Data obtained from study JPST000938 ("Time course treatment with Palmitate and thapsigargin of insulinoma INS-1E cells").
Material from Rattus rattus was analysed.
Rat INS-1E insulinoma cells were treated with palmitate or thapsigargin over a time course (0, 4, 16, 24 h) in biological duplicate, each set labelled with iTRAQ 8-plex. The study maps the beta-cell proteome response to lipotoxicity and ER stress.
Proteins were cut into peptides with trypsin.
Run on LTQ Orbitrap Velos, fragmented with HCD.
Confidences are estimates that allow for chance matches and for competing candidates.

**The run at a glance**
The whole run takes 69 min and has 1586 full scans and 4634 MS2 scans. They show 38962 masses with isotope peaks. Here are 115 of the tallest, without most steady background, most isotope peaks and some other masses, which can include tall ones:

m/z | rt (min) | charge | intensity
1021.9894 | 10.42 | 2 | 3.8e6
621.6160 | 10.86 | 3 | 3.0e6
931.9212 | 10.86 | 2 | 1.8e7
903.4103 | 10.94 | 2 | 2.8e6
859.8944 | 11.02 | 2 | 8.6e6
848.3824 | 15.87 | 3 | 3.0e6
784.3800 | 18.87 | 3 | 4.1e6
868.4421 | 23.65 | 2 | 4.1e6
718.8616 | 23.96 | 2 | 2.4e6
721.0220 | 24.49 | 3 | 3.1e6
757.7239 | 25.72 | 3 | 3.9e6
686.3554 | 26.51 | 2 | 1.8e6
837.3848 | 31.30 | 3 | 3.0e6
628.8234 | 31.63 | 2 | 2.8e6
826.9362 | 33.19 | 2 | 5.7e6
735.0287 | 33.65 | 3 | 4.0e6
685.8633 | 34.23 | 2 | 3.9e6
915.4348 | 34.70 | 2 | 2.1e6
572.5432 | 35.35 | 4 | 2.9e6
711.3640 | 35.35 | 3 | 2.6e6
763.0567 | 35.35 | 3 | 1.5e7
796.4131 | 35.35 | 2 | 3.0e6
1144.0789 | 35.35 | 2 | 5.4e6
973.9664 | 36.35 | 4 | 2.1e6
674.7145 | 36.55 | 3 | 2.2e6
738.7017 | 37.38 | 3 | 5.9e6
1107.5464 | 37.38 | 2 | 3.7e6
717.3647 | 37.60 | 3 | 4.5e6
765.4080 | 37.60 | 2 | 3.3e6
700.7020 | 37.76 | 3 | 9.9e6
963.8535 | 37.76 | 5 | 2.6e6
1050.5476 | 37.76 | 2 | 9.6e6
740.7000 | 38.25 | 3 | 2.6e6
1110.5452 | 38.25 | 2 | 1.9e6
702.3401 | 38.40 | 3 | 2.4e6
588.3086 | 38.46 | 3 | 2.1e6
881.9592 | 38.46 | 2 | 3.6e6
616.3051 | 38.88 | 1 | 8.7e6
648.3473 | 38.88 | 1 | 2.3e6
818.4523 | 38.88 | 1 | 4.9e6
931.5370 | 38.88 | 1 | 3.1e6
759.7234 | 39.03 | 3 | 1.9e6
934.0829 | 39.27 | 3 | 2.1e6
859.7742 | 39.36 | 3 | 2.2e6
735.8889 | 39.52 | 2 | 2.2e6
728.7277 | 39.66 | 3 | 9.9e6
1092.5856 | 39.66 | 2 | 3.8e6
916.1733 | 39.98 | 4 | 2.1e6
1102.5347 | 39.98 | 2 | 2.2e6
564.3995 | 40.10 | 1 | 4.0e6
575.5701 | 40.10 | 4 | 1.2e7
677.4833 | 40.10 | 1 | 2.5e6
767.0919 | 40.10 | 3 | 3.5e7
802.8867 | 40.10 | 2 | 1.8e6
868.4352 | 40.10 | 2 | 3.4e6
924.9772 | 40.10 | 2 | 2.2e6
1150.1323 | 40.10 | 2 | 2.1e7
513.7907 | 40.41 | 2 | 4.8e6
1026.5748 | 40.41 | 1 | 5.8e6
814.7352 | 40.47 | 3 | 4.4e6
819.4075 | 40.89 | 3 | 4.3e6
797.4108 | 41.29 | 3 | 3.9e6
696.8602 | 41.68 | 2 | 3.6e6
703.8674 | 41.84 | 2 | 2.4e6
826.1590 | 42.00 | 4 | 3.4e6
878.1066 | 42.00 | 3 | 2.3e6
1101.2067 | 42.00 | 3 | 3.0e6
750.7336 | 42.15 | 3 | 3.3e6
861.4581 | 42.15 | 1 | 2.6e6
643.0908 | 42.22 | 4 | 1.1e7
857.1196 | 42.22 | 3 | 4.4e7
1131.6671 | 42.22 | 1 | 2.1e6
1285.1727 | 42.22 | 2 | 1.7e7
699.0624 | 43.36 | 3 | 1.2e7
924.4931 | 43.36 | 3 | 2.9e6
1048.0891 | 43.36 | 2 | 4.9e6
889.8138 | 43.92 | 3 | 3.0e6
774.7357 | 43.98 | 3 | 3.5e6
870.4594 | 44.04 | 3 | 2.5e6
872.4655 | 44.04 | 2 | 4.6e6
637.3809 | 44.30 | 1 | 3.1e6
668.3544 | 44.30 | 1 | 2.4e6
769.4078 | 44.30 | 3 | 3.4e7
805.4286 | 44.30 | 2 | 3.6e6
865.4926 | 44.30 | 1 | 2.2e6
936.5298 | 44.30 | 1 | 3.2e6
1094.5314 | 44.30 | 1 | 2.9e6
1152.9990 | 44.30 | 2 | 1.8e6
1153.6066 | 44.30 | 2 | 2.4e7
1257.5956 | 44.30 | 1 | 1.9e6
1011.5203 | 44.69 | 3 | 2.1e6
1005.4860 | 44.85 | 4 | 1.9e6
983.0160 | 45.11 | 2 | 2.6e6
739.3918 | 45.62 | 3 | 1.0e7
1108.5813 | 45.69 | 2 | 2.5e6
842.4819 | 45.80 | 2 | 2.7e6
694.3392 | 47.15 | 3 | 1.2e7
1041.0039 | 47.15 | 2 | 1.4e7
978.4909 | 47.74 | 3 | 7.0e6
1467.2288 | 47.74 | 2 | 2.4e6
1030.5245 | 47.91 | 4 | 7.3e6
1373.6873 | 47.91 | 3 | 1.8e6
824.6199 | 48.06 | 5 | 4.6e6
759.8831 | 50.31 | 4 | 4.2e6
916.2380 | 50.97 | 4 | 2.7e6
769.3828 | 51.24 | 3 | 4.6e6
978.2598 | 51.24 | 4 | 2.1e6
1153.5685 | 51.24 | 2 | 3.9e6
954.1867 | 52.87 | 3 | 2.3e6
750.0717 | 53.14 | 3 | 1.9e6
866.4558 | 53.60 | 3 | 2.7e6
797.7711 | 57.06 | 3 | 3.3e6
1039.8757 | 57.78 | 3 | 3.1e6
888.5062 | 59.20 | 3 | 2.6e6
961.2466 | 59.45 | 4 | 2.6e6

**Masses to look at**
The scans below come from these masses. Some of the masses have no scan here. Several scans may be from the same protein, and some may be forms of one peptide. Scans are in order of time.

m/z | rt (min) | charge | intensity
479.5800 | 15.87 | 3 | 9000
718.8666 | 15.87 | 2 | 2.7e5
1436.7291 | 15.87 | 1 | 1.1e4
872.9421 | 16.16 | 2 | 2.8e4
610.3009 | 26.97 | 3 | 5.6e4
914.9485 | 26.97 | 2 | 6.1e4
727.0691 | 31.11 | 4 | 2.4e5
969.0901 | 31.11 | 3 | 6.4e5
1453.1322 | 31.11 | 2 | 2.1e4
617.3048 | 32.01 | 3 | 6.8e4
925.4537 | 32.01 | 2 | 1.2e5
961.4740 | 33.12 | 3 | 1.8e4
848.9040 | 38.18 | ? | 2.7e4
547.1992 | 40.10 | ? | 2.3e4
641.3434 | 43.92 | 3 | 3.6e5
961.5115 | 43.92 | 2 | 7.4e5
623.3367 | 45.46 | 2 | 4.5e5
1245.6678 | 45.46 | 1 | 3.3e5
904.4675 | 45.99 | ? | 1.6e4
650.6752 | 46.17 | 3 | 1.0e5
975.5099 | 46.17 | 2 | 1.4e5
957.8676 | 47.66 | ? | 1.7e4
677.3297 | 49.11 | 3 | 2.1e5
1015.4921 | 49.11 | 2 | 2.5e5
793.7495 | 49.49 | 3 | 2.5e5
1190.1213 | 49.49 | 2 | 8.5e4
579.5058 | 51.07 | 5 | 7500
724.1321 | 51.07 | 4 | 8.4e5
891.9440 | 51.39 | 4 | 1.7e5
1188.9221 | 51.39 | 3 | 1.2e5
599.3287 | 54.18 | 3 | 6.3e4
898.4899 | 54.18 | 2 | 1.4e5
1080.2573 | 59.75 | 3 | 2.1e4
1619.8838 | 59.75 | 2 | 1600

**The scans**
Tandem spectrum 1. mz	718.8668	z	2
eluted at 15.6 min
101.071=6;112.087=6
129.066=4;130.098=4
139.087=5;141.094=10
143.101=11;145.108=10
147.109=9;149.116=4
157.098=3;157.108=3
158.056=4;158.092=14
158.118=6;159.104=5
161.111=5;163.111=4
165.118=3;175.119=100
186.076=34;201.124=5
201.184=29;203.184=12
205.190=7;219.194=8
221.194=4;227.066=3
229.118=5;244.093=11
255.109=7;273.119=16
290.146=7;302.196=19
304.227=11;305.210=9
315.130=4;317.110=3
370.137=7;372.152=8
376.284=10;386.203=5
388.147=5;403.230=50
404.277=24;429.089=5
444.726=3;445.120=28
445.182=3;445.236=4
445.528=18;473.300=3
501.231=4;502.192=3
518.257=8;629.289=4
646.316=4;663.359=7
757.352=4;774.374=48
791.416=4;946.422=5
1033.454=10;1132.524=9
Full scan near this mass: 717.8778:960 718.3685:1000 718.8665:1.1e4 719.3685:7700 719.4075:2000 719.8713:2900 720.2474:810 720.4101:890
Ion assignments: y1 = 175.119 | y2 = 290.146 | y3 = 403.230 | y4 = 518.257 | y5 = 646.316 | y7 = 774.374 | y9 = 946.422 | y10 = 1033.454 | b1 = 404.277 | b4 = 663.359 | b6 = 791.416 | y1-H2O = 157.108 | y1-NH3 = 158.092 | y2-NH3 = 273.119 | y3-NH3 = 386.203 | y4-NH3 = 501.231 | y5-NH3 = 629.289 | y7-NH3 = 757.352 | b2-H2O = 473.300 | a1 = 376.284 | int GA = 129.066 | int DL-CO = 201.124 | int DL = 229.118 | int QD = 244.093 | int AQD = 315.130 | int SGDG = 317.110 | int DGAQ = 372.152 | imm. Q = 101.071 | imm. R-NH3 = 112.087 | tag ion = 305.210
Proposed peptide: (itraq8)-VSGDGAQDLDR
Match confidence: high
Protein: Insulin receptor substrate 2 (Irs2, F1MAL5, Rattus norvegicus)

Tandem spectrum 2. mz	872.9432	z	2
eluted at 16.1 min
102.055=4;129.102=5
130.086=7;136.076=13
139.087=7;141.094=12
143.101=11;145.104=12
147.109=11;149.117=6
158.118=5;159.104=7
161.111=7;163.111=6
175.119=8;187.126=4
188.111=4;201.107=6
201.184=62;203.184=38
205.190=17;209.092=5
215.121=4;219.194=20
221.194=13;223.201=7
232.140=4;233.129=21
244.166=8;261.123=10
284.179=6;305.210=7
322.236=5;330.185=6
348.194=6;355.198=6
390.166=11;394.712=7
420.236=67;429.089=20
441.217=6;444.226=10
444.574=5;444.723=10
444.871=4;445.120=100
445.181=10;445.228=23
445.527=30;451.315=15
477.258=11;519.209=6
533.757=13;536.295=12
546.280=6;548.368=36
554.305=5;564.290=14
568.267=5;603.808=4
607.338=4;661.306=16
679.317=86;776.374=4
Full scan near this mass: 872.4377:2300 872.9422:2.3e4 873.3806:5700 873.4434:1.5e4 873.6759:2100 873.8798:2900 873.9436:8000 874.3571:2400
Ion assignments: y1 = 451.315 | y2 = 548.368 | b1 = 420.236 | b2 = 477.258 | b3 = 564.290 | b4 = 679.317 | b5 = 776.374 | b3-H2O = 546.280 | b4-H2O = 661.306 | a3 = 536.295 | int PYE = 390.166 | int PYEE = 519.209 | imm. E = 102.055 | imm. Y = 136.076 | tag ion = 305.210
Proposed peptide: (itraq8)-DGSDPYEEPK(itraq8)
Match confidence: high
Protein: Ethanolamine-phosphate cytidylyltransferase (Pcyt2, O88637, Rattus norvegicus)

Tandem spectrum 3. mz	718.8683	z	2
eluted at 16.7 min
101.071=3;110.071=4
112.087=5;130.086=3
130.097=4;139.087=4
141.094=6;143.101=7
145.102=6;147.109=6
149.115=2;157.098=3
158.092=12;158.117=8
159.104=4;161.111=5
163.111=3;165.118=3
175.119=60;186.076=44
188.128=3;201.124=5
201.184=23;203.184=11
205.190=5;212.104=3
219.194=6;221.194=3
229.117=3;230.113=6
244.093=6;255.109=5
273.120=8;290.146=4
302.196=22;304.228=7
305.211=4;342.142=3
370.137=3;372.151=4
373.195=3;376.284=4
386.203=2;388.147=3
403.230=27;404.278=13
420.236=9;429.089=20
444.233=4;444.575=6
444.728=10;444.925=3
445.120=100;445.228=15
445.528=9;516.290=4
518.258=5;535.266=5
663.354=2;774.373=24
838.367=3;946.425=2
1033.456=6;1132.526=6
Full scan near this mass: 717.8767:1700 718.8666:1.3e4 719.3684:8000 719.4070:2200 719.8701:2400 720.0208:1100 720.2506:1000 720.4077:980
The same precursor as scan 1. Shared peaks include that scan's b4, y1, y2, y3, y4, y7, y9 and y10.
Ion assignments: y1 = 175.119 | y2 = 290.146 | y3 = 403.230 | y4 = 518.258 | y7 = 774.373 | y9 = 946.425 | y10 = 1033.456 | b1 = 404.278 | b4 = 663.354 | y1-NH3 = 158.092 | y2-NH3 = 273.120 | y3-NH3 = 386.203 | a1 = 376.284 | int DGA = 244.093 | int DGAQ = 372.151 | imm. Q = 101.071 | imm. R-NH3 = 112.087 | tag ion = 305.211
Proposed peptide: (itraq8)-VSGDGAQDLDR
Match confidence: high
Protein: Insulin receptor substrate 2 (Irs2, F1MAL5, Rattus norvegicus)

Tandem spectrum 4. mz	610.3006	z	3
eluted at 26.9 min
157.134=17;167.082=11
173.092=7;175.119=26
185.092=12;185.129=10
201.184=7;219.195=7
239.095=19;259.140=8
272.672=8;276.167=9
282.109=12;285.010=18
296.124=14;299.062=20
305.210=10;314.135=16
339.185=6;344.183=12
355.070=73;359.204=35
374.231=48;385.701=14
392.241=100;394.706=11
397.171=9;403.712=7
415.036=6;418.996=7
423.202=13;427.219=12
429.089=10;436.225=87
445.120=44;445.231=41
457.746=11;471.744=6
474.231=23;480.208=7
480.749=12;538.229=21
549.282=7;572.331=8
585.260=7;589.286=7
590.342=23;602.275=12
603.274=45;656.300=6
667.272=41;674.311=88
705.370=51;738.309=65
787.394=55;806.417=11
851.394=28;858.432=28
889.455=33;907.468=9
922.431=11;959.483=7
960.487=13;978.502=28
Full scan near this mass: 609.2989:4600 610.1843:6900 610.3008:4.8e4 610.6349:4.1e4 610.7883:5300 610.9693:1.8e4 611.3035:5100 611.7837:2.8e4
Ion assignments: y1 = 175.119 | y2 = 276.167 | y3 = 423.202 | y4 = 538.229 | y5 = 667.272 | y6 = 738.309 | y7 = 851.394 | y8 = 922.431 | b1 = 392.241 | b3 = 590.342 | b4 = 705.370 | b5 = 806.417 | b6 = 907.468 | b7 = 978.502 | y2-NH3 = 259.140 | y3-CH4SO = 359.204 | y4-CH4SO = 474.231 | y5-CH4SO = 603.274 | y6-CH4SO = 674.311 | y7-CH4SO = 787.394 | y8-CH4SO = 858.432 | y9-CH4SO = 959.483 | b3-H2O = 572.331 | b6-H2O = 889.455 | b7-H2O = 960.487 | int PTD-H2O = 296.124 | int PTD = 314.135 | tag ion = 305.210
Proposed peptide: (itraq8)-SPTDTTALAEDM(ox)TR
Match confidence: high
Protein: SH3 domain-binding protein 1 (Sh3bp1, D3ZFJ3, Rattus norvegicus)

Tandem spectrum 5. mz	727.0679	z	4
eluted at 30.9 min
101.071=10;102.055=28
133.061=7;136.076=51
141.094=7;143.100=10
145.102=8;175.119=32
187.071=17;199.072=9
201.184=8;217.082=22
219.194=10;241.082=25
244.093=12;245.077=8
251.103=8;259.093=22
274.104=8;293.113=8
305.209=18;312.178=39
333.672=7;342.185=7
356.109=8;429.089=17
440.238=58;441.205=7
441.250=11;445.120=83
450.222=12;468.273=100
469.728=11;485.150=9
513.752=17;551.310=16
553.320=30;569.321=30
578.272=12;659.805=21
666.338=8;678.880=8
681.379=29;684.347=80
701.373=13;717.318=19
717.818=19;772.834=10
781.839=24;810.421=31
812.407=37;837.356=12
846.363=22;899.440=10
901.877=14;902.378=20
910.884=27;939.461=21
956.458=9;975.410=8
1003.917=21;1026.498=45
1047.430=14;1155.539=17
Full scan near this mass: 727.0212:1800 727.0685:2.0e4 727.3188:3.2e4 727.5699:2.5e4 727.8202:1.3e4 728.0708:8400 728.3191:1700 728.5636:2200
Ion assignments: y1 = 175.119 | y2 = 312.178 | y3 = 440.238 | y4 = 553.320 | y5 = 681.379 | y6 = 810.421 | y7 = 939.461 | y8 = 1026.498 | y8++ = 513.752 | y9 = 1155.539 | y9++ = 578.272 | y10++ = 659.805 | y11++ = 717.318 | y12++ = 781.839 | y13++ = 846.363 | y14++ = 910.884 | y15++ = 975.410 | y16++ = 1003.917 | y17++ = 1047.430 | b1 = 468.273 | b2 = 569.321 | b3 = 684.347 | b4 = 812.407 | b5 = 899.440 | b6 = 956.458 | y12-H2O++ = 772.834 | y13-H2O++ = 837.356 | y14-H2O++ = 901.877 | b2-H2O = 551.310 | b3-H2O = 666.338 | int GE = 187.071 | int TD-H2O = 199.072 | int TD = 217.082 | int EE-H2O = 241.082 | int DQ = 244.093 | int ED = 245.077 | int EE = 259.093 | int SGE = 274.104 | int YE = 293.113 | imm. Q = 101.071 | imm. E = 102.055 | imm. Y = 136.076 | tag ion = 305.209 | y11++ isotope = 717.818 | y14-H2O++ isotope = 902.378
Proposed peptide: (itraq8)-YTDQSGEEEEDYESEEQIQHR
Match confidence: high
Protein: Ubiquinone biosynthesis protein COQ9, mitochondrial (Coq9, Q68FT1, Rattus norvegicus)

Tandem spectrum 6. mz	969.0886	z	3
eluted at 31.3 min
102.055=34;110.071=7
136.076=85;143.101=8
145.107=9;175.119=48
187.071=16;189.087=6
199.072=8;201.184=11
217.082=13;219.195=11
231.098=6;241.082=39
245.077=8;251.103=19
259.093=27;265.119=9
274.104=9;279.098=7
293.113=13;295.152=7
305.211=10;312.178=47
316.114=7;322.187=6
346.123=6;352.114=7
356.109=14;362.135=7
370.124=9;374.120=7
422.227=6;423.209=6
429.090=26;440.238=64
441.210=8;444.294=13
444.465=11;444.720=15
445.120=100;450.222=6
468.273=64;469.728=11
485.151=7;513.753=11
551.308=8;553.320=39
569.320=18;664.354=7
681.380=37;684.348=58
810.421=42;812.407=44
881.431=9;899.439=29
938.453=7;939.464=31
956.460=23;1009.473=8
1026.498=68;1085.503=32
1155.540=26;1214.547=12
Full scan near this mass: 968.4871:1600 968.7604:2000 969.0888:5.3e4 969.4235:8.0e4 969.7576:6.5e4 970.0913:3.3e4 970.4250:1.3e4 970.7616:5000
Same neutral mass as scan 5, in a different charge state and at about the same time. Recurring here: scan 5's y3, y4, y5, y6, y7, y8, y8++ and y9.
Ion assignments: y1 = 175.119 | y2 = 312.178 | y3 = 440.238 | y4 = 553.320 | y5 = 681.380 | y6 = 810.421 | y7 = 939.464 | y8 = 1026.498 | y8++ = 513.753 | y9 = 1155.540 | b1 = 468.273 | b2 = 569.320 | b3 = 684.348 | b4 = 812.407 | b5 = 899.439 | b6 = 956.460 | b7 = 1085.503 | b8 = 1214.547 | y2-NH3 = 295.152 | y3-H2O = 422.227 | y3-NH3 = 423.209 | y5-NH3 = 664.354 | y8-NH3 = 1009.473 | b2-H2O = 551.308 | b5-H2O = 881.431 | b6-H2O = 938.453 | int GE = 187.071 | int TD-CO = 189.087 | int TD-H2O = 199.072 | int TD = 217.082 | int EE-CO = 231.098 | int EE-H2O = 241.082 | int ED = 245.077 | int DY-CO = 251.103 | int EE = 259.093 | int YE-CO = 265.119 | int SGE = 274.104 | int DY = 279.098 | int YE = 293.113 | int GEE = 316.114 | int ESE = 346.123 | int EED-H2O = 356.109 | int EED = 374.120 | imm. E = 102.055 | imm. H = 110.071 | imm. Y = 136.076 | tag ion = 305.211
Proposed peptide: (itraq8)-YTDQSGEEEEDYESEEQIQHR
Match confidence: high
Protein: Ubiquinone biosynthesis protein COQ9, mitochondrial (Coq9, Q68FT1, Rattus norvegicus)

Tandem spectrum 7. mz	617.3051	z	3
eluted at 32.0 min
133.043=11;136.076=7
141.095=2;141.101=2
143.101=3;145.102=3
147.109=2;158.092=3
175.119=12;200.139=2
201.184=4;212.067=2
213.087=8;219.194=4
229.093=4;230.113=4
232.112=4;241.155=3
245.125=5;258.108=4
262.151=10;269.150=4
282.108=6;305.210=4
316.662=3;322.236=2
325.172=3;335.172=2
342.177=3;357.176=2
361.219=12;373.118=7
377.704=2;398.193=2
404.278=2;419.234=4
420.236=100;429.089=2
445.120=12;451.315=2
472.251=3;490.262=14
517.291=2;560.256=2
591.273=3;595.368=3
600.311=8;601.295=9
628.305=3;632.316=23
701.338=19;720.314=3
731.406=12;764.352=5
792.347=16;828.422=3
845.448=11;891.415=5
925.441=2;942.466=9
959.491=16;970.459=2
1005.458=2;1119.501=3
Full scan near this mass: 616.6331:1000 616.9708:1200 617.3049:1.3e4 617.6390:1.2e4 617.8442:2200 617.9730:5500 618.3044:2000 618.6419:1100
Ion assignments: y1 = 175.119 | y2 = 262.151 | y3 = 361.219 | y4 = 490.262 | y6 = 731.406 | y7 = 845.448 | y8 = 959.491 | b1 = 420.236 | b2 = 517.291 | b3 = 632.316 | b4 = 792.347 | b5 = 891.415 | b6 = 1005.458 | b7 = 1119.501 | y1-NH3 = 158.092 | y2-NH3 = 245.125 | y4-H2O = 472.251 | y5-H2O = 600.311 | y5-NH3 = 601.295 | y7-NH3 = 828.422 | y8-NH3 = 942.466 | a4 = 764.352 | prec++ = 925.441 | int PD = 213.087 | int NN = 229.093 | int QE-CO = 230.113 | int QE = 258.108 | int NNL = 342.177 | int QEV = 357.176 | int PDC(cam) = 373.118 | imm. C(cam) = 133.043 | tag ion = 305.210
Proposed peptide: (itraq8)-DPDC(cam)VNNLQEVSR
Match confidence: high
Protein: Carboxypeptidase (Ctsa, A6JXC2, Rattus norvegicus)

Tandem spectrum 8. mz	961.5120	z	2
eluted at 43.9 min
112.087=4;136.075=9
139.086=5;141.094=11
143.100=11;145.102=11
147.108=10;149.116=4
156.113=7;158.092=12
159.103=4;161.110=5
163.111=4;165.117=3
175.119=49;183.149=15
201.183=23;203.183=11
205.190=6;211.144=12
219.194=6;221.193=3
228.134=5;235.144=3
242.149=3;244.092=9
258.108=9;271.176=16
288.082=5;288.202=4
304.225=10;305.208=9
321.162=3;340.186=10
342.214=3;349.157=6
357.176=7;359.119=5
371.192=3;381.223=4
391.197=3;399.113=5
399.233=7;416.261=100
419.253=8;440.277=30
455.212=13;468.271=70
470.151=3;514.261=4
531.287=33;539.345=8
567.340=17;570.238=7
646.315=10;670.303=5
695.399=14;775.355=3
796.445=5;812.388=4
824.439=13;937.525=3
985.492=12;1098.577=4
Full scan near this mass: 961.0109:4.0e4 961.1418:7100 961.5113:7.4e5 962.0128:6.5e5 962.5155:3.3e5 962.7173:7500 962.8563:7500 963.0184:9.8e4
Ion assignments: y1 = 175.119 | y2 = 288.202 | y4 = 416.261 | y5 = 531.287 | y6 = 646.315 | y7 = 775.355 | y9 = 985.492 | y10 = 1098.577 | b1 = 468.271 | b2 = 567.340 | b3 = 695.399 | b4 = 824.439 | b5 = 937.525 | y1-NH3 = 158.092 | y2-NH3 = 271.176 | y3-NH3 = 342.214 | y4-NH3 = 399.233 | y5-NH3 = 514.261 | a1 = 440.277 | a2 = 539.345 | a4 = 796.445 | int LP-CO = 183.149 | int LP = 211.144 | int VQ = 228.134 | int GAL = 242.149 | int DGA = 244.092 | int QE = 258.108 | int DDG = 288.082 | int ELP = 340.186 | int VQE = 357.176 | int DDGA = 359.119 | int QEL = 371.192 | int PLED = 455.212 | int PLEDD = 570.238 | imm. R-NH3 = 112.087 | imm. Y = 136.075 | tag ion = 305.208
Proposed peptide: (itraq8)-YVQELPLEDDGALR
Match confidence: high
Protein: von Willebrand factor A domain-containing protein 5A (Vwa5al1, D4A1U8, Rattus norvegicus)

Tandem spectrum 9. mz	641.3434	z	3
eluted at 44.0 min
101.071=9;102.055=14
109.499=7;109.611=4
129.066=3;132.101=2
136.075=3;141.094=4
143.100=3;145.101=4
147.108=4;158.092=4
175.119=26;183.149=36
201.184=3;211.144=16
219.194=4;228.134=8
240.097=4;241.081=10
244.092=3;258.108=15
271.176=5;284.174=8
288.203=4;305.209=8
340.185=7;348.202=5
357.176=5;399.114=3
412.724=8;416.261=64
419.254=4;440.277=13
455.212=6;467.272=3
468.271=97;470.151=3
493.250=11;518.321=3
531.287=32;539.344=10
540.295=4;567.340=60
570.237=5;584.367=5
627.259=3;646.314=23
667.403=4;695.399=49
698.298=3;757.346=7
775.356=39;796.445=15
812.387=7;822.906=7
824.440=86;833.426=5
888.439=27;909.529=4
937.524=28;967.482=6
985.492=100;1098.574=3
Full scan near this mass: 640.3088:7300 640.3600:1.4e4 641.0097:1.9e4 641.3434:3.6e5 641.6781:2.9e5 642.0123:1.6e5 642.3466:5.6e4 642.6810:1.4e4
The same neutral mass as scan 8, at another charge and at about the same time. The peaks in common include that scan's y1, y2, y4, y5, y6, y7, y9 and y10.
Ion assignments: y1 = 175.119 | y2 = 288.203 | y4 = 416.261 | y5 = 531.287 | y6 = 646.314 | y7 = 775.356 | y8 = 888.439 | y9 = 985.492 | y9++ = 493.250 | y10 = 1098.574 | b1 = 468.271 | b2 = 567.340 | b3 = 695.399 | b4 = 824.440 | b5 = 937.524 | y1-NH3 = 158.092 | y2-NH3 = 271.176 | y7-H2O = 757.346 | y9-H2O = 967.482 | a1 = 440.277 | a2 = 539.344 | a3 = 667.403 | a4 = 796.445 | a5 = 909.529 | int GA = 129.066 | int LP-CO = 183.149 | int LP = 211.144 | int VQ = 228.134 | int QE-H2O = 240.097 | int DGA = 244.092 | int QE = 258.108 | int ELP = 340.185 | int VQE = 357.176 | int PLED = 455.212 | int PLEDD = 570.237 | int PLEDDG = 627.259 | imm. Q = 101.071 | imm. E = 102.055 | imm. Y = 136.075 | tag ion = 305.209
Proposed peptide: (itraq8)-YVQELPLEDDGALR
Match confidence: high
Protein: von Willebrand factor A domain-containing protein 5A (Vwa5al1, D4A1U8, Rattus norvegicus)

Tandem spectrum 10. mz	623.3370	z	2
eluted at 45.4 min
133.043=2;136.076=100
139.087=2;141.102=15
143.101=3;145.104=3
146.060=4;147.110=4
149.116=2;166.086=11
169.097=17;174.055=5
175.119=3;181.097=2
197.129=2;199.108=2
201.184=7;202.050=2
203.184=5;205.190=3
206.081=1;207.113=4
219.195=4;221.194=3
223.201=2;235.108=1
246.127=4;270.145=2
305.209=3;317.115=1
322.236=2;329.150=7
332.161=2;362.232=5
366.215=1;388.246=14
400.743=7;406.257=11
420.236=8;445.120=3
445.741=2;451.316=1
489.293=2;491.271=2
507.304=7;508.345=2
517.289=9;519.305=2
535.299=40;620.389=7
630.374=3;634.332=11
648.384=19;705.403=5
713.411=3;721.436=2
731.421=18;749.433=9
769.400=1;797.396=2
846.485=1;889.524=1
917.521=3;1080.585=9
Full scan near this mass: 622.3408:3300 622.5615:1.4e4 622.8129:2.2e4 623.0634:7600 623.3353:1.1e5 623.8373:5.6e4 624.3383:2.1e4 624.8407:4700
Ion assignments: y1 = 166.086 | y2 = 329.150 | b1 = 406.257 | b2 = 535.299 | b3 = 648.384 | b4 = 749.433 | b5 = 846.485 | b6 = 917.521 | b7 = 1080.585 | b2-H2O = 517.289 | b3-H2O = 630.374 | b4-H2O = 731.421 | a2 = 507.304 | a3 = 620.389 | a4 = 721.436 | a6 = 889.524 | int PA-CO = 141.102 | int PA = 169.097 | int TP-H2O = 181.097 | int TP = 199.108 | int AY-CO = 207.113 | int AY = 235.108 | int TPA = 270.145 | int PAY = 332.161 | imm. Y = 136.076 | tag ion = 305.209
Proposed peptide: (itraq8)-TELTPAYF
Match confidence: high
Protein: Dihydropteridine reductase (Qdpr, P11348, Rattus norvegicus)

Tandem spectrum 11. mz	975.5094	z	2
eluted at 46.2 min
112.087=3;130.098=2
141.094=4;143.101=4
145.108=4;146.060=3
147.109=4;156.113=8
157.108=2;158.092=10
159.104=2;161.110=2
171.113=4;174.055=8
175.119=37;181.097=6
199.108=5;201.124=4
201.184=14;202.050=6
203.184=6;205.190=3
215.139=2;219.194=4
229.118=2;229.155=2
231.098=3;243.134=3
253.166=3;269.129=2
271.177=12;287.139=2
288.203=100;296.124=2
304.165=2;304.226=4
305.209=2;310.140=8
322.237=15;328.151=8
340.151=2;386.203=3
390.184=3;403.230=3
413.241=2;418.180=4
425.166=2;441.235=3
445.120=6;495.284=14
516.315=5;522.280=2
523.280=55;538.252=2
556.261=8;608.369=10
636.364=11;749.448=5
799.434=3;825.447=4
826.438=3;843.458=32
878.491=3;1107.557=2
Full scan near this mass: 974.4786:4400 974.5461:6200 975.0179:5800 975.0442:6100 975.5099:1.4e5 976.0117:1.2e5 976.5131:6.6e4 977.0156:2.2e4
Ion assignments: y1 = 175.119 | y2 = 288.203 | y3 = 403.230 | y4 = 516.315 | y7 = 843.458 | b1 = 523.280 | b2 = 636.364 | b3 = 749.448 | b4 = 878.491 | b6 = 1107.557 | y1-H2O = 157.108 | y1-NH3 = 158.092 | y2-NH3 = 271.177 | y3-NH3 = 386.203 | y7-H2O = 825.447 | y7-NH3 = 826.438 | a1 = 495.284 | a2 = 608.369 | int PT-CO = 171.113 | int PT-H2O = 181.097 | int PT = 199.108 | int LD-CO = 201.124 | int LE-CO = 215.139 | int LD = 229.118 | int TE = 231.098 | int LE = 243.134 | int PTE-H2O = 310.140 | int PTE = 328.151 | int PTEL = 441.235 | int PTELD = 556.261 | imm. R-NH3 = 112.087 | tag ion = 305.209
Proposed peptide: (itraq8)-W(diox)ILENDPTELDLR
Match confidence: fairly high
Protein: E3 ubiquitin-protein ligase NEDD4 (Nedd4, Q62940, Rattus norvegicus)

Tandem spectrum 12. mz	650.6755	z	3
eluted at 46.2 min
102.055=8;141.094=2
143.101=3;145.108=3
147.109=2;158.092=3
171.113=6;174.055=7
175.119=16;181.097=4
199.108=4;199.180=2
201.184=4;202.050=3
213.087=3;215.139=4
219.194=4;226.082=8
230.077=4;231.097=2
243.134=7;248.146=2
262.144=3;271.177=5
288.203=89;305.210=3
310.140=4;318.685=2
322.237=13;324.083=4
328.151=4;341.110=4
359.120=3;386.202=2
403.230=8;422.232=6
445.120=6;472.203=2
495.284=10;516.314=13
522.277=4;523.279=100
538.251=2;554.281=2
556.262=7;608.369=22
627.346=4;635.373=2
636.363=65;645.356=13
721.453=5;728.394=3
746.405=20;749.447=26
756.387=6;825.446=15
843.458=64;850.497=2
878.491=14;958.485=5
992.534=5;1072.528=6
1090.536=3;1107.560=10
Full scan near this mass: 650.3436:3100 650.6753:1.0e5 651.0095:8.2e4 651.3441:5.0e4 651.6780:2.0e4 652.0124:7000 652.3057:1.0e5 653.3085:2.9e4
The same neutral mass as scan 11, in a different charge state and at about the same time. Recurring here: scan 11's b3, b4, b6, y1, y2, y3, y4 and y7.
Ion assignments: y1 = 175.119 | y2 = 288.203 | y3 = 403.230 | y4 = 516.314 | y5 = 645.356 | y6 = 746.405 | y7 = 843.458 | y7++ = 422.232 | y8 = 958.485 | y9 = 1072.528 | b1 = 523.279 | b2 = 636.363 | b3 = 749.447 | b4 = 878.491 | b5 = 992.534 | b6 = 1107.560 | y1-NH3 = 158.092 | y2-NH3 = 271.177 | y3-NH3 = 386.202 | y5-H2O = 627.346 | y6-H2O = 728.394 | y7-H2O = 825.446 | b6-NH3 = 1090.536 | a1 = 495.284 | a2 = 608.369 | a3 = 721.453 | a4 = 850.497 | int PT-CO = 171.113 | int PT-H2O = 181.097 | int PT = 199.108 | int DP = 213.087 | int LE-CO = 215.139 | int ND = 230.077 | int TE = 231.097 | int LE = 243.134 | int PTE-H2O = 310.140 | int PTE = 328.151 | int END-H2O = 341.110 | int END = 359.120 | int LEND = 472.203 | int PTELD = 556.262 | imm. E = 102.055 | tag ion = 305.210
Proposed peptide: (itraq8)-W(diox)ILENDPTELDLR
Match confidence: fairly high
Protein: E3 ubiquitin-protein ligase NEDD4 (Nedd4, Q62940, Rattus norvegicus)

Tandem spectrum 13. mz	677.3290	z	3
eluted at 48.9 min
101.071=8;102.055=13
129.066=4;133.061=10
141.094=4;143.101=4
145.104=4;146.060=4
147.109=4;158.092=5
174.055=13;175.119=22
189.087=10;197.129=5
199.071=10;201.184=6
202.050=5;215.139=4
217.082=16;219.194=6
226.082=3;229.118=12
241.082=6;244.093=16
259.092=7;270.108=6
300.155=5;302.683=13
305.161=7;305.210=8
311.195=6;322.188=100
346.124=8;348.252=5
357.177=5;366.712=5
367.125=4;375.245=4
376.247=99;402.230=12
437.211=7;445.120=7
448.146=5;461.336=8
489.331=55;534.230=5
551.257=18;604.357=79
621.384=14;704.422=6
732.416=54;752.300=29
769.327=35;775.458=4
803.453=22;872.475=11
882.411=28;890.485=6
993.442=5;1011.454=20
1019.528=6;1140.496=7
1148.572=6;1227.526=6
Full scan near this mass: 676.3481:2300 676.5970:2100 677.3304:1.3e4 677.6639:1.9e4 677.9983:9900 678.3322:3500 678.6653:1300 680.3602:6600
Ion assignments: y1 = 175.119 | y2 = 322.188 | y3 = 437.211 | y4 = 551.257 | y5 = 769.327 | y6 = 882.411 | y7 = 1011.454 | y8 = 1140.496 | y9 = 1227.526 | b1 = 376.247 | b2 = 489.331 | b3 = 604.357 | b4 = 732.416 | b5 = 803.453 | b6 = 890.485 | b7 = 1019.528 | b8 = 1148.572 | y1-NH3 = 158.092 | y2-NH3 = 305.161 | y4-NH3 = 534.230 | y5-NH3 = 752.300 | y7-H2O = 993.442 | b6-H2O = 872.475 | a1 = 348.252 | a2 = 461.336 | a4 = 704.422 | a5 = 775.458 | int SE-CO = 189.087 | int SE-H2O = 199.071 | int SE = 217.082 | int LD = 229.118 | int EE-H2O = 241.082 | int DQ = 244.093 | int EE = 259.092 | int SEE = 346.124 | int LDQ = 357.177 | int W(diox)ND = 448.146 | imm. Q = 101.071 | imm. E = 102.055 | tag ion = 305.210
Proposed peptide: (itraq8)-ALDQASEEIW(diox)NDFR
Match confidence: fairly high
Protein: Methionine aminopeptidase 2 (Metap2, P38062, Rattus norvegicus)

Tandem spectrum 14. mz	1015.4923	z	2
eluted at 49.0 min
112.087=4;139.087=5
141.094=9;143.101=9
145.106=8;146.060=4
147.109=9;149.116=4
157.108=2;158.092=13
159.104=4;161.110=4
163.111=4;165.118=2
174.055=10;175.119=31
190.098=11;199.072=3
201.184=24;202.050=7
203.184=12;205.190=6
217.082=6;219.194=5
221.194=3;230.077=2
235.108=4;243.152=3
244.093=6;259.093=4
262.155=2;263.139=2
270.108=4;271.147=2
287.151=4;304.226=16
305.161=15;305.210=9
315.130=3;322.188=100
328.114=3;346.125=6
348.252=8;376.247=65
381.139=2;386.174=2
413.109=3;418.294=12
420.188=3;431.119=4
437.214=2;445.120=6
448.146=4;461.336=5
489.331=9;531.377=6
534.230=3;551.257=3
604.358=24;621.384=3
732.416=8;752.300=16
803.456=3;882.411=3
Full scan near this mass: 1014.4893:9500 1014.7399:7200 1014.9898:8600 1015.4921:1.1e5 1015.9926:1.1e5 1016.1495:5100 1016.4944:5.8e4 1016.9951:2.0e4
The same neutral mass as scan 13, in a different charge state and at about the same time. Recurring here: that scan's b3, b4, b5, y1, y2, y3, y4 and y6.
Ion assignments: y1 = 175.119 | y2 = 322.188 | y3 = 437.214 | y4 = 551.257 | y6 = 882.411 | b1 = 376.247 | b2 = 489.331 | b3 = 604.358 | b4 = 732.416 | b5 = 803.456 | y1-H2O = 157.108 | y1-NH3 = 158.092 | y2-NH3 = 305.161 | y3-NH3 = 420.188 | y4-NH3 = 534.230 | y5-NH3 = 752.300 | a1 = 348.252 | a2 = 461.336 | int SE-H2O = 199.072 | int SE = 217.082 | int ND = 230.077 | int DQ = 244.093 | int EE = 259.093 | int DQA = 315.130 | int SEE-H2O = 328.114 | int SEE = 346.125 | int W(diox)ND = 448.146 | imm. R-NH3 = 112.087 | tag ion = 305.210
Proposed peptide: (itraq8)-ALDQASEEIW(diox)NDFR
Match confidence: fairly high
Protein: Methionine aminopeptidase 2 (Metap2, P38062, Rattus norvegicus)

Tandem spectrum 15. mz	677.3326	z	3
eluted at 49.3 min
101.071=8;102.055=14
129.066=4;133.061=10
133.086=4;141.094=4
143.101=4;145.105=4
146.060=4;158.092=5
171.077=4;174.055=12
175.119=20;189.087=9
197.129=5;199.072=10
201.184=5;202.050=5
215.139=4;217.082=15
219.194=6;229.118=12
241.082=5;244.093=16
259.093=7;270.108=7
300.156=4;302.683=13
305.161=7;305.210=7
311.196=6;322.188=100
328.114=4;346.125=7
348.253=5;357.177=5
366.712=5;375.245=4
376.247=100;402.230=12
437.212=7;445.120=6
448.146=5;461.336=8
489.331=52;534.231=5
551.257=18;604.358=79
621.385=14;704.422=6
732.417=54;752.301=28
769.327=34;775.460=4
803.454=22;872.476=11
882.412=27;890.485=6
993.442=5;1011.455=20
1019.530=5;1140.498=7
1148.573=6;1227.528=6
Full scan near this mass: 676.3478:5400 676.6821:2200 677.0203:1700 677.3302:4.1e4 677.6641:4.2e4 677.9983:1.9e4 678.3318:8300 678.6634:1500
The same neutral mass as scan 14, in a different charge state and at about the same time. Shared peaks include scan 14's b3, b4, b5, y1, y2, y3, y4 and y6.
Ion assignments: y1 = 175.119 | y2 = 322.188 | y3 = 437.212 | y4 = 551.257 | y5 = 769.327 | y6 = 882.412 | y7 = 1011.455 | y8 = 1140.498 | y9 = 1227.528 | b1 = 376.247 | b2 = 489.331 | b3 = 604.358 | b4 = 732.417 | b5 = 803.454 | b6 = 890.485 | b7 = 1019.530 | b8 = 1148.573 | y1-NH3 = 158.092 | y2-NH3 = 305.161 | y4-NH3 = 534.231 | y5-NH3 = 752.301 | y7-H2O = 993.442 | b6-H2O = 872.476 | a1 = 348.253 | a2 = 461.336 | a4 = 704.422 | a5 = 775.460 | int SE-CO = 189.087 | int SE-H2O = 199.072 | int SE = 217.082 | int LD = 229.118 | int EE-H2O = 241.082 | int DQ = 244.093 | int EE = 259.093 | int SEE-H2O = 328.114 | int SEE = 346.125 | int LDQ = 357.177 | int W(diox)ND = 448.146 | imm. Q = 101.071 | imm. E = 102.055 | tag ion = 305.210
Proposed peptide: (itraq8)-ALDQASEEIW(diox)NDFR
Match confidence: fairly high
Protein: Methionine aminopeptidase 2 (Metap2, P38062, Rattus norvegicus)

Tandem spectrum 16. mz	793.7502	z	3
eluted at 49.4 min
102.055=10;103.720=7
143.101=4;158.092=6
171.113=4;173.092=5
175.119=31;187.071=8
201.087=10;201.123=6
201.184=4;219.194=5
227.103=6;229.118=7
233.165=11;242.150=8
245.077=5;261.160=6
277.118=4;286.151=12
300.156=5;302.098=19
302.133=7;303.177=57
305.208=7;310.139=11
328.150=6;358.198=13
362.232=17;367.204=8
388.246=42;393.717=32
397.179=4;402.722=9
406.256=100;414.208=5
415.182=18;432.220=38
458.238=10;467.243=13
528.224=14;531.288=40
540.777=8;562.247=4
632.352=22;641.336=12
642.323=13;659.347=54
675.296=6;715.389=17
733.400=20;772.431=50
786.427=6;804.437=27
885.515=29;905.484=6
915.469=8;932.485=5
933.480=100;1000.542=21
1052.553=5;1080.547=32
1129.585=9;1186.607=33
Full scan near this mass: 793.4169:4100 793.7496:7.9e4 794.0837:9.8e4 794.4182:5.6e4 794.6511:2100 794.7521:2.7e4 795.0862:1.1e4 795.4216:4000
Ion assignments: y1 = 175.119 | y2 = 303.177 | y3 = 432.220 | y4 = 531.288 | y5 = 659.347 | y6 = 772.431 | y7 = 885.515 | y8 = 1000.542 | y9 = 1129.585 | y10 = 1186.607 | b1 = 406.256 | b3 = 632.352 | b4 = 733.400 | b5 = 804.437 | b6 = 933.480 | b7 = 1080.547 | y1-NH3 = 158.092 | y2-NH3 = 286.151 | y3-H2O = 414.208 | y5-H2O = 641.336 | y5-NH3 = 642.323 | b4-H2O = 715.389 | b5-H2O = 786.427 | b6-H2O = 915.469 | a6 = 905.484 | a7 = 1052.553 | int LG = 171.113 | int TA = 173.092 | int GE = 187.071 | int AE = 201.087 | int DL-CO = 201.123 | int PE = 227.103 | int DL = 229.118 | int FL-CO = 233.165 | int LQ = 242.150 | int ED = 245.077 | int FL = 261.160 | int EF = 277.118 | int LGE = 300.156 | int GED = 302.098 | int ETA = 302.133 | int PET-H2O = 310.139 | int PET = 328.150 | int LGED = 415.182 | int PETAE = 528.224 | int PETAEF = 675.296 | imm. E = 102.055 | tag ion = 305.208
Proposed peptide: (itraq8)-TPETAEFLGEDLLQVEQR
Match confidence: high
Protein: SH3 domain-binding protein 1 (Sh3bp1, D3ZFJ3, Rattus norvegicus)

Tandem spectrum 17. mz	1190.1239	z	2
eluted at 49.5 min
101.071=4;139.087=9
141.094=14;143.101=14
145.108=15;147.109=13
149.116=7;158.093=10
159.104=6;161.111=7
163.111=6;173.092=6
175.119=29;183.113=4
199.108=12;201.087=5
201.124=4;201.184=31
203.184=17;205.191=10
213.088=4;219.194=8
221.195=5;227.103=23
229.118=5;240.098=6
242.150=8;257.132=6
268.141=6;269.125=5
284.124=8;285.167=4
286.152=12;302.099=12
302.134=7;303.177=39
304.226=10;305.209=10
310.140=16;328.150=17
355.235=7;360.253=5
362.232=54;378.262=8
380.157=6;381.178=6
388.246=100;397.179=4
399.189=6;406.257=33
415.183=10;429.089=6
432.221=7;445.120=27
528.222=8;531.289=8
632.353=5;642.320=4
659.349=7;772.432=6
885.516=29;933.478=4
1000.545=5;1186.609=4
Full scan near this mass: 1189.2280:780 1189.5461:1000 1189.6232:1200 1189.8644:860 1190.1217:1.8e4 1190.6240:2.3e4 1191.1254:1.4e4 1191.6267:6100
Same neutral mass as scan 16, in a different charge state and at about the same time. Shared peaks include scan 16's y2, y3, y4, y5, y6, y7, y8 and y10.
Ion assignments: y1 = 175.119 | y2 = 303.177 | y3 = 432.221 | y4 = 531.289 | y5 = 659.349 | y6 = 772.432 | y7 = 885.516 | y8 = 1000.545 | y10 = 1186.609 | b1 = 406.257 | b3 = 632.353 | b6 = 933.478 | y1-NH3 = 158.093 | y2-H2O = 285.167 | y2-NH3 = 286.152 | y5-NH3 = 642.320 | a1 = 378.262 | int ETA-H2O = 284.124 | int GED = 302.099 | int ETA = 302.134 | int PET-H2O = 310.140 | int PET = 328.150 | int LLQ = 355.235 | int PETA = 399.189 | int LGED = 415.183 | int PETAE = 528.222 | imm. Q = 101.071 | tag ion = 305.209
Proposed peptide: (itraq8)-TPETAEFLGEDLLQVEQR
Match confidence: high
Protein: SH3 domain-binding protein 1 (Sh3bp1, D3ZFJ3, Rattus norvegicus)

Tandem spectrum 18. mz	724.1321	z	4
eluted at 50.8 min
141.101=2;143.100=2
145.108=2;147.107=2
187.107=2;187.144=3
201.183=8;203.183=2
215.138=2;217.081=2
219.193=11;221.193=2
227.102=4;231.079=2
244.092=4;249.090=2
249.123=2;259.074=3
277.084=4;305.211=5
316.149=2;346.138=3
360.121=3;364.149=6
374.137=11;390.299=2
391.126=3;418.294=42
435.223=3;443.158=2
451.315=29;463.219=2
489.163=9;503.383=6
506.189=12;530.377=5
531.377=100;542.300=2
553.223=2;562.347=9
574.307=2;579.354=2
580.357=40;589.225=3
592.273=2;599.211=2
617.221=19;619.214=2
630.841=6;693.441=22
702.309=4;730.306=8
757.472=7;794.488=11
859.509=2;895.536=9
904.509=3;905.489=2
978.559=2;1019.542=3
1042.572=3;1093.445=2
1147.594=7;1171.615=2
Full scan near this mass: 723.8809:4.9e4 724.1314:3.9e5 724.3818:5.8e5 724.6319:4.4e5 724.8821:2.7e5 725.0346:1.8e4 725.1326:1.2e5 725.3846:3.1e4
Ion assignments: y1 = 451.315 | y2 = 580.357 | y3 = 693.441 | y4 = 794.488 | y5 = 895.536 | y6 = 1042.572 | y7 = 1171.615 | b1 = 418.294 | b2 = 531.377 | b4 = 757.472 | b5 = 904.509 | b6 = 1019.542 | b7 = 1147.594 | y2-H2O = 562.347 | y6-CH4SO = 978.559 | a1 = 390.299 | a2 = 503.383 | int TL-CO = 187.144 | int TL = 215.138 | int TD = 217.081 | int PE = 227.102 | int M(ox)T-H2O = 231.079 | int DQ = 244.092 | int M(ox)T = 249.090 | int FT = 249.123 | int EM(ox)-H2O = 259.074 | int EM(ox) = 277.084 | int TDV = 316.149 | int FTD-H2O = 346.138 | int FTD = 364.149 | int PEM(ox) = 374.137 | int M(ox)DQ = 391.126 | int FTDV = 463.219 | int PEM(ox)D = 489.163 | int PEM(ox)DQ = 617.221 | int PEM(ox)DQI = 730.306 | tag ion = 305.211
Proposed peptide: (itraq8)-LIPEM(ox)DQIFTDVEM(ox)TTLEK(itraq8)
Match confidence: high
Protein: Hypoxia up-regulated protein 1 (Hyou1, Q63617, Rattus norvegicus)

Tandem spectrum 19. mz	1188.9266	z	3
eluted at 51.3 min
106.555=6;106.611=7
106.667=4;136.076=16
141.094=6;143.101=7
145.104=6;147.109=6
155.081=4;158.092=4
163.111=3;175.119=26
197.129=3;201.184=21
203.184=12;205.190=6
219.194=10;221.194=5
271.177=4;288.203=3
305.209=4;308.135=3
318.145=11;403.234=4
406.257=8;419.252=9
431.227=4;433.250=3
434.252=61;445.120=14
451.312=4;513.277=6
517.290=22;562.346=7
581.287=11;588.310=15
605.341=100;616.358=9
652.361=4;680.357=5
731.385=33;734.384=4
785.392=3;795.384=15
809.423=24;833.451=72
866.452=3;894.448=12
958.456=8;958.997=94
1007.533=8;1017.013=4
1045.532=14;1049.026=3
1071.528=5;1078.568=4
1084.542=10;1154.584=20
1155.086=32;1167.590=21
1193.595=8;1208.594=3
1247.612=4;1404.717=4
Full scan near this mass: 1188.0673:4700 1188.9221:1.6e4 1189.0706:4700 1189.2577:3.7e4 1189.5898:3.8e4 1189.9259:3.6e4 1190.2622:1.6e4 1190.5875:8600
Ion assignments: y1 = 175.119 | y2 = 288.203 | y5 = 605.341 | y6 = 734.384 | y7 = 833.451 | y9 = 1045.532 | y10 = 1208.594 | y12 = 1404.717 | y14++ = 809.423 | y17++ = 958.997 | y20++ = 1154.584 | y22++ = 1247.612 | b1 = 434.252 | b2 = 581.287 | b3 = 680.357 | b4 = 795.384 | b5 = 958.456 | b6 = 1071.528 | y1-NH3 = 158.092 | y2-NH3 = 271.177 | y3-H2O = 433.250 | y5-NH3 = 588.310 | b2-CH4SO = 517.290 | b3-CH4SO = 616.358 | b4-CH4SO = 731.385 | b5-CH4SO = 894.448 | b6-CH4SO = 1007.533 | b7-CH4SO = 1078.568 | b8-CH4SO = 1193.595 | a1 = 406.257 | a3 = 652.361 | prec-CH4SO+++ = 1167.590 | int PG = 155.081 | int PV = 197.129 | int PGY = 318.145 | int PGYL = 431.227 | imm. Y = 136.076 | tag ion = 305.209 | y20++ isotope = 1155.086
Proposed peptide: (itraq8)-EM(ox)VDYIADYLDGIEGRPVYPDVEPGYLR
Match confidence: high
Protein: Aromatic-L-amino-acid decarboxylase (Ddc, P14173, Rattus norvegicus)

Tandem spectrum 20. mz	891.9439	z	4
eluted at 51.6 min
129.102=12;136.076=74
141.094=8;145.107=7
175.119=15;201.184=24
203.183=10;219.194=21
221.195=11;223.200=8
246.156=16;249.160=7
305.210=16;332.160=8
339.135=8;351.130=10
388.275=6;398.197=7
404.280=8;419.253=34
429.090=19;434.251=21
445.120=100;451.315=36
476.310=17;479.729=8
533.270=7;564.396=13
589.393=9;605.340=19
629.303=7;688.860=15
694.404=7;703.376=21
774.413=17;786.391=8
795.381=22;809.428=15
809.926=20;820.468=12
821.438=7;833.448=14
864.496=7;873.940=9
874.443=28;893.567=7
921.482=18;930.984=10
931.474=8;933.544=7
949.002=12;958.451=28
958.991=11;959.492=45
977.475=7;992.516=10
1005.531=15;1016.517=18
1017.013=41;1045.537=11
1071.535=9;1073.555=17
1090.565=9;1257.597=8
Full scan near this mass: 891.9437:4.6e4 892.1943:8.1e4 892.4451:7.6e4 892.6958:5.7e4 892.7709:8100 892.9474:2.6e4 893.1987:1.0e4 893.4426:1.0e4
The same neutral mass as scan 19, at another charge and at about the same time. Shared peaks include scan 19's b5, b6, y1, y5, y7, y9, y14++ and y17++.
Ion assignments: y1 = 175.119 | y5 = 605.340 | y7 = 833.448 | y9 = 1045.537 | y14++ = 809.428 | y15++ = 873.940 | y17++ = 958.991 | y18++ = 1016.517 | b1 = 434.251 | b4 = 795.381 | b5 = 958.451 | b6 = 1071.535 | b8 = 1257.597 | y8-NH3 = 931.474 | y16-H2O++ = 921.482 | imm. Y = 136.076 | tag ion = 305.210 | y14++ isotope = 809.926 | y18++ isotope = 1017.013
Proposed peptide: (itraq8)-EM(ox)VDYIADYLDGIEGRPVYPDVEPGYLR
Match confidence: fairly high
Protein: Aromatic-L-amino-acid decarboxylase (Ddc, P14173, Rattus norvegicus)

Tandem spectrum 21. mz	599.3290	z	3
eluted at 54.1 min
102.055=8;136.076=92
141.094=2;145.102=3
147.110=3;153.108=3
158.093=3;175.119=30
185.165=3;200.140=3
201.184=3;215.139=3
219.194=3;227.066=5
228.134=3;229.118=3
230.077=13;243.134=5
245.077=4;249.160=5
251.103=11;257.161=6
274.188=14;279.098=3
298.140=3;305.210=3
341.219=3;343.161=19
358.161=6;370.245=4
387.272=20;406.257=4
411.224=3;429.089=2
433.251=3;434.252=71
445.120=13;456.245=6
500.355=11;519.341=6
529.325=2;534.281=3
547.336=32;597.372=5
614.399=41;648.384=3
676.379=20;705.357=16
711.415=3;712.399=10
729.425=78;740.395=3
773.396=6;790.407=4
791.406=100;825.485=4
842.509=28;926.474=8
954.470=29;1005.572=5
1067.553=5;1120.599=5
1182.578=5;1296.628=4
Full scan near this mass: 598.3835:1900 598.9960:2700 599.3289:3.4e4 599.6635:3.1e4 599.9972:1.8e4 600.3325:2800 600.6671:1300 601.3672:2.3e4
Ion assignments: y1 = 175.119 | y2 = 274.188 | y3 = 387.272 | y4 = 500.355 | y5 = 614.399 | y6 = 729.425 | y7 = 842.509 | y8 = 1005.572 | y9 = 1120.599 | b1 = 434.252 | b2 = 547.336 | b3 = 676.379 | b4 = 791.406 | b5 = 954.470 | b6 = 1067.553 | b7 = 1182.578 | b8 = 1296.628 | y1-NH3 = 158.093 | y2-NH3 = 257.161 | y3-NH3 = 370.245 | y5-NH3 = 597.372 | y6-H2O = 711.415 | y6-NH3 = 712.399 | y7-NH3 = 825.485 | b2-H2O = 529.325 | b4-H2O = 773.396 | a1 = 406.257 | a2 = 519.341 | a3 = 648.384 | a5 = 926.474 | int NL-CO = 200.140 | int LE-CO = 215.139 | int ED-H2O = 227.066 | int NL = 228.134 | int ID = 229.118 | int DN = 230.077 | int LE = 243.134 | int ED = 245.077 | int DY-CO = 251.103 | int DY = 279.098 | int NLL = 341.219 | int IDN = 343.161 | int LED = 358.161 | int IDNL = 456.245 | imm. E = 102.055 | imm. Y = 136.076 | tag ion = 305.210
Proposed peptide: (itraq8)-ELEDYIDNLLVR
Match confidence: high
Protein: Rab11 family-interacting protein 1 (Rab11fip1, Q3B7T9, Rattus norvegicus)

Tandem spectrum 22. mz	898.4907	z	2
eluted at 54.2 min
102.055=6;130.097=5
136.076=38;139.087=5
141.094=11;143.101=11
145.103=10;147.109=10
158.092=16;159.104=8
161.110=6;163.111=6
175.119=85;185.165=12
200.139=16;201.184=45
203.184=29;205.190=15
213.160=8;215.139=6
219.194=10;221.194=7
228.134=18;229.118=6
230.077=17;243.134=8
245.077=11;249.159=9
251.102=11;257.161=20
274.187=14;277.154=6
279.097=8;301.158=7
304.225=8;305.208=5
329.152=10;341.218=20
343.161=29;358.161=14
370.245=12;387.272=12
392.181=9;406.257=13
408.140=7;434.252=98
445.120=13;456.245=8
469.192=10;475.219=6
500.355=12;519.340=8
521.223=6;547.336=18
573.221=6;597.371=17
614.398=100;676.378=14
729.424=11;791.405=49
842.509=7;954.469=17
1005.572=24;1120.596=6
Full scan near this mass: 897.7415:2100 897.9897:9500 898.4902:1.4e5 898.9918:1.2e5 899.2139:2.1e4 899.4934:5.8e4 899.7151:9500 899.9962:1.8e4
Same neutral mass as scan 21, in a different charge state and at about the same time. The peaks in common include that scan's y2, y3, y4, y5, y6, y7, y8 and y9.
Ion assignments: y1 = 175.119 | y2 = 274.187 | y3 = 387.272 | y4 = 500.355 | y5 = 614.398 | y6 = 729.424 | y7 = 842.509 | y8 = 1005.572 | y9 = 1120.596 | b1 = 434.252 | b2 = 547.336 | b3 = 676.378 | b4 = 791.405 | b5 = 954.469 | y1-NH3 = 158.092 | y2-NH3 = 257.161 | y3-NH3 = 370.245 | y5-NH3 = 597.371 | a1 = 406.257 | a2 = 519.340 | int LV-CO = 185.165 | int NL-CO = 200.139 | int LV = 213.160 | int LE-CO = 215.139 | int NL = 228.134 | int ID = 229.118 | int DN = 230.077 | int LE = 243.134 | int ED = 245.077 | int YI-CO = 249.159 | int DY-CO = 251.102 | int YI = 277.154 | int DY = 279.097 | int NLL = 341.218 | int IDN = 343.161 | int LED = 358.161 | int DYI = 392.181 | int EDY = 408.140 | int IDNL = 456.245 | int LEDY = 521.223 | imm. E = 102.055 | imm. Y = 136.076 | tag ion = 305.208
Proposed peptide: (itraq8)-ELEDYIDNLLVR
Match confidence: high
Protein: Rab11 family-interacting protein 1 (Rab11fip1, Q3B7T9, Rattus norvegicus)

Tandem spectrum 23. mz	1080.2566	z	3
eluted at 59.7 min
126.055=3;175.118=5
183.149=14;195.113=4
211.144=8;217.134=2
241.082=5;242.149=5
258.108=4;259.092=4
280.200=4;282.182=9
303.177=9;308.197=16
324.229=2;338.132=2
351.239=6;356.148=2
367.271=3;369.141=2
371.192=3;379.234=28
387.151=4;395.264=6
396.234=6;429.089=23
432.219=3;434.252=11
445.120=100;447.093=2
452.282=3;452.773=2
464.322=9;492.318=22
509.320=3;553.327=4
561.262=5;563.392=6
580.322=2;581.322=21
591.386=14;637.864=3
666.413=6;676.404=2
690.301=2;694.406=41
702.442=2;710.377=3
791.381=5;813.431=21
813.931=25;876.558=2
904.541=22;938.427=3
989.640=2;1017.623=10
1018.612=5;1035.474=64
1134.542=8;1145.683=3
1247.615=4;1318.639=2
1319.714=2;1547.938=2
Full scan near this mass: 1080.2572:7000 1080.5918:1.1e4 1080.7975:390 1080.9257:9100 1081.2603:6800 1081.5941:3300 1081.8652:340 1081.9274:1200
Ion assignments: y1 = 175.118 | y2 = 303.177 | y3 = 432.219 | y4 = 561.262 | y5 = 690.301 | y7 = 938.427 | y8 = 1035.474 | y9 = 1134.542 | y10 = 1247.615 | y14++ = 813.431 | b1 = 434.252 | b2 = 581.322 | b3 = 694.406 | b5 = 904.541 | b6 = 1017.623 | b7 = 1145.683 | b3-H2O = 676.404 | a2 = 553.327 | a3 = 666.413 | a5 = 876.558 | a6 = 989.640 | int LP-CO = 183.149 | int PP = 195.113 | int LP = 211.144 | int EE-H2O = 241.082 | int LQ = 242.149 | int QE = 258.108 | int EE = 259.092 | int PLA = 282.182 | int PLP = 308.197 | int LPI = 324.229 | int EEP-H2O = 338.132 | int EEP = 356.148 | int QEE-H2O = 369.141 | int LQE = 371.192 | int PPLA = 379.234 | int QEE = 387.151 | int PLAL = 395.264 | int PILQ = 452.282 | int PPLAL = 492.318 | int PPLALV = 591.386 | int PILQEE = 710.377 | y14++ isotope = 813.931 | b6 isotope = 1018.612
Proposed peptide: (itraq8)-EFLPILQEEPLPPLALVPFTEEEQR
Match confidence: high
Protein: GRB10 interacting GYF protein 2 (Gigyf2, A0A096MKC0, Rattus norvegicus)

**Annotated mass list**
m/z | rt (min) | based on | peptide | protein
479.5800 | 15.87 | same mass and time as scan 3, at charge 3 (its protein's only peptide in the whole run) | (itraq8)-VSGDGAQDLDR | Irs2 (rests on one peptide)
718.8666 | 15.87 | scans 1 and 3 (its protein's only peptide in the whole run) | (itraq8)-VSGDGAQDLDR | Irs2 (rests on one peptide)
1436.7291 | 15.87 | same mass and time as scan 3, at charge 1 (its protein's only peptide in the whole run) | (itraq8)-VSGDGAQDLDR | Irs2 (rests on one peptide)
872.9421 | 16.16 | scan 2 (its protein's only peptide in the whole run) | (itraq8)-DGSDPYEEPK(itraq8) | Pcyt2 (rests on one peptide)
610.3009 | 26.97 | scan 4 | (itraq8)-SPTDTTALAEDM(ox)TR | Sh3bp1
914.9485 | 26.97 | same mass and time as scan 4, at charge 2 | (itraq8)-SPTDTTALAEDM(ox)TR | Sh3bp1
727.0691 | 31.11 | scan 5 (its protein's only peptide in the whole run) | (itraq8)-YTDQSGEEEEDYESEEQIQHR | Coq9 (rests on one peptide)
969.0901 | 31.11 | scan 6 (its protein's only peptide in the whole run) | (itraq8)-YTDQSGEEEEDYESEEQIQHR | Coq9 (rests on one peptide)
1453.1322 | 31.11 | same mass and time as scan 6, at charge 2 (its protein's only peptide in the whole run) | (itraq8)-YTDQSGEEEEDYESEEQIQHR | Coq9 (rests on one peptide)
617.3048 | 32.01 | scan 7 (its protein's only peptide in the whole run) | (itraq8)-DPDC(cam)VNNLQEVSR | Ctsa (rests on one peptide)
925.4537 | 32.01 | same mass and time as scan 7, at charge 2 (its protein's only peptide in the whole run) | (itraq8)-DPDC(cam)VNNLQEVSR | Ctsa (rests on one peptide)
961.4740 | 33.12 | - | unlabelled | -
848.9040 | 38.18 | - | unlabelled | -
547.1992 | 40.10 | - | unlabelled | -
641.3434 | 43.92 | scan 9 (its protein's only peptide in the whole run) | (itraq8)-YVQELPLEDDGALR | Vwa5al1 (rests on one peptide)
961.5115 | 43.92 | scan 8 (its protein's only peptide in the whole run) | (itraq8)-YVQELPLEDDGALR | Vwa5al1 (rests on one peptide)
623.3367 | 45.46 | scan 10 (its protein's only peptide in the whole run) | (itraq8)-TELTPAYF | Qdpr (rests on one peptide)
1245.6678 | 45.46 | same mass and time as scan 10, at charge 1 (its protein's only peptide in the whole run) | (itraq8)-TELTPAYF | Qdpr (rests on one peptide)
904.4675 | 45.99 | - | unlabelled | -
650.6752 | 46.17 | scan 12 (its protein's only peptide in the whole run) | (itraq8)-W(diox)ILENDPTELDLR | Nedd4 (rests on one peptide)
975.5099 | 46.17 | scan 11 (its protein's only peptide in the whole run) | (itraq8)-W(diox)ILENDPTELDLR | Nedd4 (rests on one peptide)
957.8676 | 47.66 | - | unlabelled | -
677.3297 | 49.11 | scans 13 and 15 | (itraq8)-ALDQASEEIW(diox)NDFR | Metap2
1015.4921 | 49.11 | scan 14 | (itraq8)-ALDQASEEIW(diox)NDFR | Metap2
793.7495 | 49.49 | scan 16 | (itraq8)-TPETAEFLGEDLLQVEQR | Sh3bp1
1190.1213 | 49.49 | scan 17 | (itraq8)-TPETAEFLGEDLLQVEQR | Sh3bp1
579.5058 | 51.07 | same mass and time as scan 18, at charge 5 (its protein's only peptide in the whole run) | (itraq8)-LIPEM(ox)DQIFTDVEM(ox)TTLEK(itraq8) | Hyou1 (rests on one peptide)
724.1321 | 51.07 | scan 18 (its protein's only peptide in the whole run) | (itraq8)-LIPEM(ox)DQIFTDVEM(ox)TTLEK(itraq8) | Hyou1 (rests on one peptide)
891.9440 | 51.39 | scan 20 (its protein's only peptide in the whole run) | (itraq8)-EM(ox)VDYIADYLDGIEGRPVYPDVEPGYLR | Ddc (rests on one peptide)
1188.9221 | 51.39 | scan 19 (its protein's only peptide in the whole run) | (itraq8)-EM(ox)VDYIADYLDGIEGRPVYPDVEPGYLR | Ddc (rests on one peptide)
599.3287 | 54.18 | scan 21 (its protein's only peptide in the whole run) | (itraq8)-ELEDYIDNLLVR | Rab11fip1 (rests on one peptide)
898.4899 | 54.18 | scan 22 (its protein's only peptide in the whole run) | (itraq8)-ELEDYIDNLLVR | Rab11fip1 (rests on one peptide)
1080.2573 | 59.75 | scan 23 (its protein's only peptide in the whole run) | (itraq8)-EFLPILQEEPLPPLALVPFTEEEQR | Gigyf2 (rests on one peptide)
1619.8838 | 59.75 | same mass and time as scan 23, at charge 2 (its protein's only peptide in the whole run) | (itraq8)-EFLPILQEEPLPPLALVPFTEEEQR | Gigyf2 (rests on one peptide)

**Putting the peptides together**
- Scans 4, 16 and 17: 2 peptides of SH3 domain-binding protein 1 (Sh3bp1, D3ZFJ3, Rattus norvegicus). These scans cover residues 21-38 and 545-558 of its 689 residues.